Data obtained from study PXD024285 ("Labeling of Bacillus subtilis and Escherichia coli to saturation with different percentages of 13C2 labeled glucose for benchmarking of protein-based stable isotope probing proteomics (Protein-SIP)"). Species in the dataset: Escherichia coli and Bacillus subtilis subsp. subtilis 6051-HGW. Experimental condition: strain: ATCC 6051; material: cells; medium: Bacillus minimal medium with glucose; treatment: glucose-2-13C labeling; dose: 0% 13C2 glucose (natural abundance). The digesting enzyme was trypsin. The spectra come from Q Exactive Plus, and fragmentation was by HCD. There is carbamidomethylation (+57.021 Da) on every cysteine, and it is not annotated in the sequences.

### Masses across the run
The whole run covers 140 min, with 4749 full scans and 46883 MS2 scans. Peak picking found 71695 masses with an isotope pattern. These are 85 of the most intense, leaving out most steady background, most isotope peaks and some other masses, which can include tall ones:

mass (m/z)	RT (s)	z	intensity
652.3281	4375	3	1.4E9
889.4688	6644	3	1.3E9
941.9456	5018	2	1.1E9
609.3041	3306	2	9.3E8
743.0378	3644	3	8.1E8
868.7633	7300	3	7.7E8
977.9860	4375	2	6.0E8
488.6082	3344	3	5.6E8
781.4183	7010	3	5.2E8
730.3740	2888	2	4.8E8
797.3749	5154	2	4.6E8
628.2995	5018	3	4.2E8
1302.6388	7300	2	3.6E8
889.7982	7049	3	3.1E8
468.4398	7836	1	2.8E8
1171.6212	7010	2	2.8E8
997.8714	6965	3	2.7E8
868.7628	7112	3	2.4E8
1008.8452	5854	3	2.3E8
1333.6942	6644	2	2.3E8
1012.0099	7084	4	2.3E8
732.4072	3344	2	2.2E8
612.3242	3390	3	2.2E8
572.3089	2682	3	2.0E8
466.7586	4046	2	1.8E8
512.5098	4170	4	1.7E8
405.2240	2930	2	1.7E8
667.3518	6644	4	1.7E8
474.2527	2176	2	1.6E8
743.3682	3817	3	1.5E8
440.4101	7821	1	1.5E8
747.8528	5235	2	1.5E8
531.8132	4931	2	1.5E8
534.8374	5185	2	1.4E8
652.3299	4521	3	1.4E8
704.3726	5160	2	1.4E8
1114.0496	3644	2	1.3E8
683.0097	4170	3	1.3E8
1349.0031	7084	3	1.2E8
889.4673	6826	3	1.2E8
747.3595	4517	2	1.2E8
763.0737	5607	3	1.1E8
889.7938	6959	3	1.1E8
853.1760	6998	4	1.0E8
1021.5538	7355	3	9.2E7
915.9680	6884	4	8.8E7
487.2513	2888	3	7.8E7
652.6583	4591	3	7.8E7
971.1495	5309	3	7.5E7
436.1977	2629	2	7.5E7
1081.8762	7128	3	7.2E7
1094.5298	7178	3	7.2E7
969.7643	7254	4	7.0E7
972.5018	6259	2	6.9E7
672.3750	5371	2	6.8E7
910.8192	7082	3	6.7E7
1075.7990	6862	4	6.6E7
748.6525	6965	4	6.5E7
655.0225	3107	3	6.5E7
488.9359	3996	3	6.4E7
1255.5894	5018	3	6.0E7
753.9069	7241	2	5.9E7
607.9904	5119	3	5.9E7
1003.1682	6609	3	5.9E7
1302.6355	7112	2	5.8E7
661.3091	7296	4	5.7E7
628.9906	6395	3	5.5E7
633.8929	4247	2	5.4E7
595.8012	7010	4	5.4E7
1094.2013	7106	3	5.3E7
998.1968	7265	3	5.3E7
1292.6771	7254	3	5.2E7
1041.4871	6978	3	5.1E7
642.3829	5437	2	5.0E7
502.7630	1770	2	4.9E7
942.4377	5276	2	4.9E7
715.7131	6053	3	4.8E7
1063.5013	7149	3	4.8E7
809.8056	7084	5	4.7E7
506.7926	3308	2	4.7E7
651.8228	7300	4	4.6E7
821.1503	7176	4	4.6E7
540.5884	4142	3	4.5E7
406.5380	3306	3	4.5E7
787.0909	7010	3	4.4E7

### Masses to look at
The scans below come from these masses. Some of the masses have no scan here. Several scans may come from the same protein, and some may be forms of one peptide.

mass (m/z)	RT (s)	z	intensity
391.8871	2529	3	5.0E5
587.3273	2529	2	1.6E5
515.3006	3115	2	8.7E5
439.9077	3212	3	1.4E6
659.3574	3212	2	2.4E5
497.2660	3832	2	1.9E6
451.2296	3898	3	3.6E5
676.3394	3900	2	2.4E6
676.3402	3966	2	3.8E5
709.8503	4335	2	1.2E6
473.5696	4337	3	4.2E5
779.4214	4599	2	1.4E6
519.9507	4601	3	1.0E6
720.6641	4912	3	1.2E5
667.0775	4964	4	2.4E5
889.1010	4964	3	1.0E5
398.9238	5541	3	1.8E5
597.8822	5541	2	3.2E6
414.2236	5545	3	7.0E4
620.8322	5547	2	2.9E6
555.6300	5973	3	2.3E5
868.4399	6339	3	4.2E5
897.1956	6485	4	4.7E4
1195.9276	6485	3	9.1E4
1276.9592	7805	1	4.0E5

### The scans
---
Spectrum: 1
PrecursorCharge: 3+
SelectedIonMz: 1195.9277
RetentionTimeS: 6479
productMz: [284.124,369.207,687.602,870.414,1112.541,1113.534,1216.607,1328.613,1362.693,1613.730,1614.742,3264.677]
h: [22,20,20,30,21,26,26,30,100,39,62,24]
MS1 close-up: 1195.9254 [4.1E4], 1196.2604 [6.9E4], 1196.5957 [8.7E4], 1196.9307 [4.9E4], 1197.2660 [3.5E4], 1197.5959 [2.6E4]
Candidate sequences:
1) KGDLIETSGTGGVFPEGLTIGEVTDIESDSYGLTK (confidence 60%)
2) anything else (confidence 40%)
From: Cell shape-determining protein MreC (mreC, Q01466), if the peptide is right
Identified fragments: 1362.69 -> b14, 1614.74 -> y15 M+1, 1613.73 -> y15, 870.41 -> y8, 1328.61 -> y12, 284.12 -> b3-NH3, 1112.54 -> y10

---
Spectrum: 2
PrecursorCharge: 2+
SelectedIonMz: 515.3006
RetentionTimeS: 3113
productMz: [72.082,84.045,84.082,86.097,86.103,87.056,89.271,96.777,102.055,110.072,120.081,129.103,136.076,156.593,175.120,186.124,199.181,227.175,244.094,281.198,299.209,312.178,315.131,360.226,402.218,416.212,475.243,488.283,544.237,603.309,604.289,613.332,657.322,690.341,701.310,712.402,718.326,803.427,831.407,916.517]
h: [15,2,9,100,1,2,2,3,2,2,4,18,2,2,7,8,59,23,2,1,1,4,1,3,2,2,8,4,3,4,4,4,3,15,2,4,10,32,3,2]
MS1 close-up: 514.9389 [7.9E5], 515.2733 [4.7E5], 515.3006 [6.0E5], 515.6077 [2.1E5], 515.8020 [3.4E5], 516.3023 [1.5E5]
Candidate sequences:
1) IILSDQNVK (confidence 99%)
From: Succinate--CoA ligase [ADP-forming] subunit beta (sucC, P80886)
Identified fragments: 86.10 -> imm. L/I, 199.18 -> a2, 803.43 -> y7, 227.18 -> b2, 129.10 -> y1-H2O, 690.34 -> y6, 72.08 -> imm. V, 84.08 -> imm. K-NH3, 603.31 -> y5, 488.28 -> y4, 360.23 -> y3, 244.09 -> int DQ, 87.06 -> imm. N, 84.05 -> imm. Q-NH3, 402.22 -> y7 2+, 916.52 -> y8
Probable second peptide in the scan: GKIQDAVLNEYHR, charge 3, m/z 514.94; its peaks: 175.12 -> y1, 186.12 -> b2, 299.21 -> b3, 312.18 -> y2, 475.24 -> y3, 604.29 -> y4, 613.33 -> b6, 712.40 -> b7, 718.33 -> y5, 831.41 -> y6

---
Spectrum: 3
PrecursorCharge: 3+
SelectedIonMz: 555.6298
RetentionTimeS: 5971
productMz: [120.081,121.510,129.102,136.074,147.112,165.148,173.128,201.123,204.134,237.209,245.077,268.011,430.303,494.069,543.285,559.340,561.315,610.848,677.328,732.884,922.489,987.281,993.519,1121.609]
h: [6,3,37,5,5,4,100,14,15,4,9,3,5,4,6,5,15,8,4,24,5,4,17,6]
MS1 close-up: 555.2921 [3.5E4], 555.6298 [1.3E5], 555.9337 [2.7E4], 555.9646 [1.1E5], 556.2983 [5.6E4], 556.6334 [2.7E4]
Candidate sequences:
1) SLDEVKAYAEELLGK (confidence 99%)
From: Succinate--CoA ligase [ADP-forming] subunit beta (sucC, P80886)
Identified fragments: 173.13 -> a2, 129.10 -> y1-H2O, 732.88 -> y13 2+, 993.52 -> y9, 204.13 -> y2, 561.32 -> y10 2+, 201.12 -> b2, 245.08 -> int DE, 610.85 -> y11 2+, 1121.61 -> y10, 922.49 -> y8, 147.11 -> y1, 559.34 -> y5, 430.30 -> y4, 136.07 -> imm. Y

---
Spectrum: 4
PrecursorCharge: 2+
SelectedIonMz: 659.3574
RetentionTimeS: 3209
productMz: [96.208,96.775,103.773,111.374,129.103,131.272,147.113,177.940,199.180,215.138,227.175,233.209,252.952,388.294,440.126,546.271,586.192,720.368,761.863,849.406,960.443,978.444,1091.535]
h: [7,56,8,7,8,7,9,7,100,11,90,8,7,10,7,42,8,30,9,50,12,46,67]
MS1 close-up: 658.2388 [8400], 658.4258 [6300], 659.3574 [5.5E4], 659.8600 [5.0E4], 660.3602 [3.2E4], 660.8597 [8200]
Candidate sequences:
1) LLIEEGCDIKK (confidence 99%)
From: Succinate--CoA ligase [ADP-forming] subunit beta (sucC, P80886)
Identified fragments: 199.18 -> a2, 227.18 -> b2, 1091.54 -> y9, 849.41 -> y7, 978.44 -> y8, 546.27 -> y9 2+, 720.37 -> y6, 960.44 -> y8-H2O, 388.29 -> y3, 147.11 -> y1, 129.10 -> y1-H2O

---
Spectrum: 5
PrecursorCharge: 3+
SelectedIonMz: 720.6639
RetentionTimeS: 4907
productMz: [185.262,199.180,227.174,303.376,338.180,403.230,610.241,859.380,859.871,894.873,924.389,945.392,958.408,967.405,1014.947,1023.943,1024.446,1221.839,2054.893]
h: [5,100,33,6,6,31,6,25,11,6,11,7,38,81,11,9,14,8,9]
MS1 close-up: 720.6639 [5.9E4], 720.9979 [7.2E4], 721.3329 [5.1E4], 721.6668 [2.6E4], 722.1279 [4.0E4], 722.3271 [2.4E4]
Candidate sequences:
1) ILSESGLNITSAESMADGAQK + a calcium ion in place of two protons (+37.947 Da) (site open) (confidence 40%)
2) anything else (confidence 60%)
From: Succinate--CoA ligase [ADP-forming] subunit beta (sucC, P80886), if the peptide is right
Identified fragments: 199.18 -> a2, 967.41 -> y19 2+, 958.41 -> y19-H2O 2+, 227.17 -> b2, 403.23 -> y4, 859.38 -> y17 2+, 1024.45 -> y20 2+ M+1, 1014.95 -> y20-H2O 2+, 1023.94 -> y20 2+

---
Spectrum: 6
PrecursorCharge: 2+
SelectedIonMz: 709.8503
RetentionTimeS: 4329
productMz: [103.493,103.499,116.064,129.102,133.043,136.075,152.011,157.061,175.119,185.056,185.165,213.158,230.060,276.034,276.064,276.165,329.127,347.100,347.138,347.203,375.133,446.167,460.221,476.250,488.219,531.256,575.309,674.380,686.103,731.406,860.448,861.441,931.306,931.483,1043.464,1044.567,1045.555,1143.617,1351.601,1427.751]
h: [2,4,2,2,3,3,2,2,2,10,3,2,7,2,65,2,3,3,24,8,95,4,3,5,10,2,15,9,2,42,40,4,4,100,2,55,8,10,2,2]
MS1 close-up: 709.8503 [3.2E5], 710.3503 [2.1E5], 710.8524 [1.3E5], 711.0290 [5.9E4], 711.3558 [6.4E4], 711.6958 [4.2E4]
Candidate sequences:
1) CDVIAEGVVEATR (confidence 99%)
From: Succinate--CoA ligase [ADP-forming] subunit beta (sucC, P80886)
Identified fragments: 931.48 -> y9, 375.13 -> b3, 276.06 -> b2, 1044.57 -> y10, 731.41 -> y7, 860.45 -> y8, 347.14 -> a3, 575.31 -> y5, 488.22 -> b4, 1143.62 -> y11, 674.38 -> y6, 347.20 -> y3, 476.25 -> y4, 460.22 -> a4, 185.17 -> int VI-CO, 133.04 -> a1, 175.12 -> y1, 276.17 -> y2, 213.16 -> int VI

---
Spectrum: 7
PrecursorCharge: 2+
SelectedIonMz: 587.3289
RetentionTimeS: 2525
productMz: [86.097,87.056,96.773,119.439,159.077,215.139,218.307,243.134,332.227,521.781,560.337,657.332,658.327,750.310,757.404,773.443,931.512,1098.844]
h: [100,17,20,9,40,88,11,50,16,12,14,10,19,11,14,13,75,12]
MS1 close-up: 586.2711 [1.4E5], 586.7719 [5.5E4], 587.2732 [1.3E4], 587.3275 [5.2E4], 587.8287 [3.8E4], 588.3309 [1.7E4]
Candidate sequences:
1) LEGTNVDLGKK (confidence 90%)
From: Succinate--CoA ligase [ADP-forming] subunit beta (sucC, P80886)
Identified fragments: 86.10 -> imm. L/I, 215.14 -> a2, 931.51 -> y9, 243.13 -> b2, 159.08 -> int GT, 87.06 -> imm. N, 332.23 -> y3, 560.34 -> y5, 773.44 -> y7, 521.78 -> y10-H2O 2+

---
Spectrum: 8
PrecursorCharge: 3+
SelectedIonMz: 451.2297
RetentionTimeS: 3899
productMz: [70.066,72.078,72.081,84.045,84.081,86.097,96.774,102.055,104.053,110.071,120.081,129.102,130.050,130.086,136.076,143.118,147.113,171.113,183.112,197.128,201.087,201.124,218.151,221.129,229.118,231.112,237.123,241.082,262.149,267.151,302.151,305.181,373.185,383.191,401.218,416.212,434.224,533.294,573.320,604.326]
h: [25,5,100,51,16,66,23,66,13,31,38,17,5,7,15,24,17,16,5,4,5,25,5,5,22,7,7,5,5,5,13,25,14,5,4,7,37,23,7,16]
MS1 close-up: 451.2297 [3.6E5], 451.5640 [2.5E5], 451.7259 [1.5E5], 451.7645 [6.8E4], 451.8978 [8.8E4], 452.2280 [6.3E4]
Candidate sequences:
1) VAFTAEEAVESAK (confidence 99%)
From: Succinate--CoA ligase [ADP-forming] subunit beta (sucC, P80886)
Identified fragments: 72.08 -> imm. V, 102.06 -> imm. E, 84.05 -> imm. E-H2O, 120.08 -> imm. F, 434.22 -> y4, 201.12 -> y2-NH3, 305.18 -> y3, 143.12 -> a2, 533.29 -> y5, 229.12 -> int VE, 147.11 -> y1, 129.10 -> y1-H2O, 171.11 -> b2, 84.08 -> imm. K-NH3, 604.33 -> y6, 416.21 -> y4-H2O, 130.09 -> y1-NH3, 267.15 -> y5 2+, 218.15 -> y2, 201.09 -> int AE, 401.22 -> b4-H2O

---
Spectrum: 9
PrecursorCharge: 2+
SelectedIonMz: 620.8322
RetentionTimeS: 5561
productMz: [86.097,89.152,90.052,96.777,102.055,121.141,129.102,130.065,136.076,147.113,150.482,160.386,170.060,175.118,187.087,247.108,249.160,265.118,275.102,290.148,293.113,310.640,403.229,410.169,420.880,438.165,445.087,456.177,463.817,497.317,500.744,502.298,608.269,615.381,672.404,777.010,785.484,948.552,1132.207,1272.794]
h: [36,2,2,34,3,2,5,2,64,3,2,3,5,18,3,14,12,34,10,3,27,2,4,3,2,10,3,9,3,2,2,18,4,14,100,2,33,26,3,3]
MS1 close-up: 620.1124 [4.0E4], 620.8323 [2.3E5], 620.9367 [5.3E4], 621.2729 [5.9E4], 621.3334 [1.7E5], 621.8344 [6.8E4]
Candidate sequences:
1) EYYIGLVLDR (confidence 99%)
From: Succinate--CoA ligase [ADP-forming] subunit beta (sucC, P80886)
Identified fragments: 672.40 -> y6, 136.08 -> imm. Y, 86.10 -> imm. L/I, 265.12 -> a2, 785.48 -> y7, 293.11 -> b2, 948.55 -> y8, 502.30 -> y4, 175.12 -> y1, 615.38 -> y5, 275.10 -> b2-H2O, 438.17 -> b3-H2O, 456.18 -> b3, 403.23 -> y3, 608.27 -> b5-H2O, 102.06 -> a1, 290.15 -> y2

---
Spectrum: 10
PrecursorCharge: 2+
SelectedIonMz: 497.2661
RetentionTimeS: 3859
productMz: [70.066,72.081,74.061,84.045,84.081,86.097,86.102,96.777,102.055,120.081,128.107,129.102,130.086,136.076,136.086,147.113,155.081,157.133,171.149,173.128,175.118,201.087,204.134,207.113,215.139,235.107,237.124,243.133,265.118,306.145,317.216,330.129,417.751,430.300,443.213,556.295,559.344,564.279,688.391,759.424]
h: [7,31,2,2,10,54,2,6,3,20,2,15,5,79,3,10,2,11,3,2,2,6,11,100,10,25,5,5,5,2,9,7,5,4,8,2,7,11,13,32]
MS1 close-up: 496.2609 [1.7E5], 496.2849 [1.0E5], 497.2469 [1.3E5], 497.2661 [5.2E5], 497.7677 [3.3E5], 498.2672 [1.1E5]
Compared with scan 3, the neutral mass is about 671.35 Da lighter. Recurring here: that scan's y1, y2, y4 and y5.
Candidate sequences:
1) AYAEELLGK (confidence 99%)
From: Succinate--CoA ligase [ADP-forming] subunit beta (sucC, P80886)
Identified fragments: 207.11 -> a2, 136.08 -> imm. Y, 86.10 -> imm. L/I, 759.42 -> y7, 235.11 -> b2, 129.10 -> y1-H2O, 688.39 -> y6, 204.13 -> y2, 84.08 -> imm. K-NH3, 147.11 -> y1, 215.14 -> int EL-CO, 317.22 -> y3, 443.21 -> int AEEL, 330.13 -> int AEE, 559.34 -> y5, 201.09 -> int AE, 243.13 -> int EL, 130.09 -> y1-NH3, 430.30 -> y4, 102.06 -> imm. E, 306.15 -> b3, 84.05 -> imm. E-H2O

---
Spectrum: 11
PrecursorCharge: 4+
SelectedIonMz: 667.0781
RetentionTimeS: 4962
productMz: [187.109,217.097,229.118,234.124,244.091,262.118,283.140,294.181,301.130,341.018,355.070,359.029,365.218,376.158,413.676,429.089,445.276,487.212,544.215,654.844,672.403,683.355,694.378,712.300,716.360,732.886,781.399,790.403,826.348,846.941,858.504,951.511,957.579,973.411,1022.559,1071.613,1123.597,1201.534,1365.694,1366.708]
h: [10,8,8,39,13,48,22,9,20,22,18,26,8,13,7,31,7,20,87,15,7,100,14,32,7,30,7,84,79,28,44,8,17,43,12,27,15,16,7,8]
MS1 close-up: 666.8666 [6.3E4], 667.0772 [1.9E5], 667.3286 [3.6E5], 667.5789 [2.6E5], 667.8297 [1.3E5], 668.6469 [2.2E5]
Candidate sequences:
1) HYGGEPANFLDVGGGATAEKVTEAFK (confidence 99%)
From: Succinate--CoA ligase [ADP-forming] subunit beta (sucC, P80886)
Identified fragments: 683.36 -> y14 2+, 544.22 -> b5, 790.40 -> y16 2+, 826.35 -> b8, 262.12 -> int NF, 973.41 -> b9, 234.12 -> int NF-CO, 712.30 -> b7, 732.89 -> y15 2+, 846.94 -> y17 2+, 283.14 -> int PAN, 487.21 -> b9 2+, 301.13 -> b2, 1201.53 -> b11, 654.84 -> y13 2+, 1123.60 -> y10, 694.38 -> y6, 244.09 -> int GGE, 1022.56 -> y9, 294.18 -> y2, 365.22 -> y3, 1366.71 -> y14 M+1, 951.51 -> y8, 229.12 -> int LD, 1365.69 -> y14, 413.68 -> b8 2+, 781.40 -> y16-H2O 2+

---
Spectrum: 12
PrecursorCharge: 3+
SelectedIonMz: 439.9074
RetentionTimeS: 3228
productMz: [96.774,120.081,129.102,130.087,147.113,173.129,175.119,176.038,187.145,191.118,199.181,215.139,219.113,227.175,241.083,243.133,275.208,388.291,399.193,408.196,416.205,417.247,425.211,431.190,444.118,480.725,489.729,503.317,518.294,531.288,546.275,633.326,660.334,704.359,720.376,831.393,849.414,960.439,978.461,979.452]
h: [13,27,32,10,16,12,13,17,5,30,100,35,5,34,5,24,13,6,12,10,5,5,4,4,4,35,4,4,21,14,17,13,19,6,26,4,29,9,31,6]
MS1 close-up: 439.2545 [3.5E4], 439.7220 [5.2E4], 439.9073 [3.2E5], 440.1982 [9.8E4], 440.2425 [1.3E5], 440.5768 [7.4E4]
Same neutral mass as scan 4, at another charge and at about the same time. Shared peaks include that scan's b2, y1, y3, y6, y7, y8 and y9 2+.
Candidate sequences:
1) LLIEEGCDIKK (confidence 99%)
From: Succinate--CoA ligase [ADP-forming] subunit beta (sucC, P80886)
Identified fragments: 199.18 -> a2, 215.14 -> int IE-CO, 480.73 -> y8-H2O 2+, 227.18 -> b2, 129.10 -> y1-H2O, 978.46 -> y8, 849.41 -> y7, 720.38 -> y6, 243.13 -> int IE, 546.28 -> y9 2+, 147.11 -> y1, 275.21 -> y2, 130.09 -> y1-NH3, 960.44 -> y8-H2O, 388.29 -> y3, 416.21 -> y7-H2O 2+, 503.32 -> y4, 831.39 -> y7-H2O, 425.21 -> y7 2+, 489.73 -> y8 2+

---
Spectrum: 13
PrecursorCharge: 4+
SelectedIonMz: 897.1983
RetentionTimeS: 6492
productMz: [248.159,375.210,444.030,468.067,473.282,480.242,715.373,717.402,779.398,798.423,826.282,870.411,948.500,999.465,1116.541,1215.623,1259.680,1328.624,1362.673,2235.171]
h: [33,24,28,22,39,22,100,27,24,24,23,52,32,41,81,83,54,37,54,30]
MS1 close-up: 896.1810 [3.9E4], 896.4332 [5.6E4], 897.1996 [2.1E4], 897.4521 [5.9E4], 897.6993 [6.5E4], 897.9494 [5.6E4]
Candidate sequences:
1) KGDLIETSGTGGVFPEGLTIGEVTDIESDSYGLTK (confidence 60%)
2) anything else (confidence 40%)
From: Cell shape-determining protein MreC (mreC, Q01466), if the peptide is right
Identified fragments: 1215.62 -> b13, 1116.54 -> b12, 1362.67 -> b14, 870.41 -> y8, 999.47 -> y9, 1328.62 -> y12, 248.16 -> y2

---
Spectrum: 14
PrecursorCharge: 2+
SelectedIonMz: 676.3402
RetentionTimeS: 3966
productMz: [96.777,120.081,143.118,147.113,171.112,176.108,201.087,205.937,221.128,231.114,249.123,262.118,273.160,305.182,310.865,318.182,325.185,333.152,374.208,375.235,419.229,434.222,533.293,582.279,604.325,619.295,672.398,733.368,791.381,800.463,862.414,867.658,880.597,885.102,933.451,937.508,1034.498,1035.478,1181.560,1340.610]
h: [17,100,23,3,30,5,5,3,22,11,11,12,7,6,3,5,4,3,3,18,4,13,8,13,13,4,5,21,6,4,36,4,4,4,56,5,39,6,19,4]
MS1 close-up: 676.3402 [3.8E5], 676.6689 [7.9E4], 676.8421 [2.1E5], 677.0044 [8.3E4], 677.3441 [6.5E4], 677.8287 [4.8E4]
The same neutral mass as scan 8, in a different charge state. Shared peaks include that scan's b2, y1, y3, y4, y5 and y6.
Candidate sequences:
1) VAFTAEEAVESAK (confidence 99%)
From: Succinate--CoA ligase [ADP-forming] subunit beta (sucC, P80886)
Identified fragments: 120.08 -> imm. F, 933.45 -> y9, 1034.50 -> y10, 862.41 -> y8, 171.11 -> b2, 143.12 -> a2, 221.13 -> int FT-CO, 733.37 -> y7, 1181.56 -> y11, 604.33 -> y6, 582.28 -> y11-H2O 2+, 434.22 -> y4, 249.12 -> int FT, 231.11 -> int FT-H2O, 533.29 -> y5, 305.18 -> y3, 201.09 -> int AE, 318.18 -> b3, 419.23 -> b4, 147.11 -> y1

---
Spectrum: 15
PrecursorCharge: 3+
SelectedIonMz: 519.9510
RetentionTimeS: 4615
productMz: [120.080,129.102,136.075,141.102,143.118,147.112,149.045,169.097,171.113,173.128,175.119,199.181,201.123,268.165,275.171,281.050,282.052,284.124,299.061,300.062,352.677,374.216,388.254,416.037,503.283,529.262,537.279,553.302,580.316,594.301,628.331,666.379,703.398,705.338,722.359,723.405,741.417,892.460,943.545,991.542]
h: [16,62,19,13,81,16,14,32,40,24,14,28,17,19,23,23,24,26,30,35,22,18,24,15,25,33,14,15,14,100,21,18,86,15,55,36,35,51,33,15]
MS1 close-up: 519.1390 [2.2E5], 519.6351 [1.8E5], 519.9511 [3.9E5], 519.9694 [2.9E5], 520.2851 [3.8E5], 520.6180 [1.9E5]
Candidate sequences:
1) AVIDPAVGLQGYQAR (confidence 99%)
From: Succinate--CoA ligase [ADP-forming] subunit beta (sucC, P80886)
Identified fragments: 594.30 -> y5, 143.12 -> a2, 722.36 -> y6, 892.46 -> y8, 171.11 -> b2, 723.41 -> b8, 169.10 -> int PA, 284.12 -> int DPA, 136.08 -> imm. Y, 268.17 -> int PAV, 666.38 -> b7, 374.22 -> y3, 991.54 -> y9, 705.34 -> y6-NH3, 537.28 -> y4, 580.32 -> y11 2+, 175.12 -> y1, 141.10 -> int PA-CO

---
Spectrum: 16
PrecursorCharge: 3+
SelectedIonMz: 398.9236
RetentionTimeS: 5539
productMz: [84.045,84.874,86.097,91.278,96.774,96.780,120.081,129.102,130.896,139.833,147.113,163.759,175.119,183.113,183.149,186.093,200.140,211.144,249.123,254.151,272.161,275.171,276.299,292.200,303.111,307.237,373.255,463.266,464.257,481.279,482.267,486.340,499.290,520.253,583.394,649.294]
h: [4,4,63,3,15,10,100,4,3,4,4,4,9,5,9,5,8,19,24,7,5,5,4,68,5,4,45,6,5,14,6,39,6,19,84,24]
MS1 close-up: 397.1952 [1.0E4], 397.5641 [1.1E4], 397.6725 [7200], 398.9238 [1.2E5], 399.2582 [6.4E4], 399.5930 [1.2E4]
Candidate sequences:
1) QVGLTLPLVVR (confidence 99%)
From: Succinate--CoA ligase [ADP-forming] subunit beta (sucC, P80886)
Identified fragments: 583.39 -> y5, 292.20 -> y5 2+, 86.10 -> imm. L/I, 373.26 -> y3, 486.34 -> y4, 211.14 -> int LP, 481.28 -> b5-H2O, 183.15 -> int LP-CO, 175.12 -> y1, 200.14 -> a2, 254.15 -> int GLT-H2O, 499.29 -> b5, 272.16 -> int GLT, 84.05 -> imm. Q-NH3

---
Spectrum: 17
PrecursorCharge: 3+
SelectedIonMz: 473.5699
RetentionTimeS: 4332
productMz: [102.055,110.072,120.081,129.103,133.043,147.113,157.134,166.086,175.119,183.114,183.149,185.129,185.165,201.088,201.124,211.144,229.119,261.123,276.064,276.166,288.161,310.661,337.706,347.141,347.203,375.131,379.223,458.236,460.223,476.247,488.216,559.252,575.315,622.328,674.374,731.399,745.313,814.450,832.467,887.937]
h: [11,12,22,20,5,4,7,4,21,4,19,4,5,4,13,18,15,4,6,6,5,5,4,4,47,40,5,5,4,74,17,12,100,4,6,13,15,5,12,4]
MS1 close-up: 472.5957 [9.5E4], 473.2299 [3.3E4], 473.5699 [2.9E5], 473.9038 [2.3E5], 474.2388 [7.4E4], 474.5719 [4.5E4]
The same neutral mass as scan 6, at another charge and at about the same time. Recurring here: scan 6's b4, y1, y2, y3, y4, y5, y6 and y7.
Candidate sequences:
1) CDVIAEGVVEATR (confidence 99%)
From: Succinate--CoA ligase [ADP-forming] subunit beta (sucC, P80886)
Identified fragments: 575.32 -> y5, 476.25 -> y4, 347.20 -> y3, 375.13 -> b3, 175.12 -> y1, 488.22 -> b4, 229.12 -> int VE, 745.31 -> b7, 201.12 -> int VE-CO, 731.40 -> y7, 559.25 -> b5, 102.06 -> imm. E, 157.13 -> int IA-CO, 674.37 -> y6, 276.06 -> b2, 276.17 -> y2, 288.16 -> y5 2+, 133.04 -> a1, 458.24 -> y4-H2O, 201.09 -> int AE, 460.22 -> a4, 185.13 -> int IA, 347.14 -> a3

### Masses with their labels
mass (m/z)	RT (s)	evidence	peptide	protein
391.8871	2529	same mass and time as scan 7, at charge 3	LEGTNVDLGKK	sucC
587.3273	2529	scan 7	LEGTNVDLGKK	sucC
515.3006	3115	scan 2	IILSDQNVK	sucC
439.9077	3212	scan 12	LLIEEGCDIKK	sucC
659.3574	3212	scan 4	LLIEEGCDIKK	sucC
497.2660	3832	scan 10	AYAEELLGK	sucC
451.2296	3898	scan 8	VAFTAEEAVESAK	sucC
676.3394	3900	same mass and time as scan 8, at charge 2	VAFTAEEAVESAK	sucC
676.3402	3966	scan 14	VAFTAEEAVESAK	sucC
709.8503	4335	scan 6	CDVIAEGVVEATR	sucC
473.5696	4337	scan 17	CDVIAEGVVEATR	sucC
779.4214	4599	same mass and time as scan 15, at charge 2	AVIDPAVGLQGYQAR	sucC
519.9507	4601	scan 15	AVIDPAVGLQGYQAR	sucC
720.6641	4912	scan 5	ILSESGLNITSAESMADGAQK, carrying a calcium ion in place of two protons (+37.947 Da) at an undetermined site (only a guess)	sucC, if the peptide is right
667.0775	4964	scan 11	HYGGEPANFLDVGGGATAEKVTEAFK	sucC
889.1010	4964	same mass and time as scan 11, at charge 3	HYGGEPANFLDVGGGATAEKVTEAFK	sucC
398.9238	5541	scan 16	QVGLTLPLVVR	sucC
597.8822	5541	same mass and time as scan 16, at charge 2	QVGLTLPLVVR	sucC
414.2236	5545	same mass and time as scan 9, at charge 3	EYYIGLVLDR	sucC
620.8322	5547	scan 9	EYYIGLVLDR	sucC
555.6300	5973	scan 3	SLDEVKAYAEELLGK	sucC
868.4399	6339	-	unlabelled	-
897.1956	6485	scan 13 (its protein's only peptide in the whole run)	KGDLIETSGTGGVFPEGLTIGEVTDIESDSYGLTK (uncertain)	mreC, if the peptide is right (rests on one peptide)
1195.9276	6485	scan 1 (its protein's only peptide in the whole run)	KGDLIETSGTGGVFPEGLTIGEVTDIESDSYGLTK (uncertain)	mreC, if the peptide is right (rests on one peptide)
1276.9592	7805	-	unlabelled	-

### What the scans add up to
- Scans 2, 3, 4, 6, 7, 8, 9, 10, 11, 12, 14, 15, 16 and 17: 11 peptides of Succinate--CoA ligase [ADP-forming] subunit beta (sucC, P80886). These scans cover residues 24-36, 65-79, 96-116, 147-161, 278-312 and 325-359 of its 385 residues. Scan 5 may belong here too.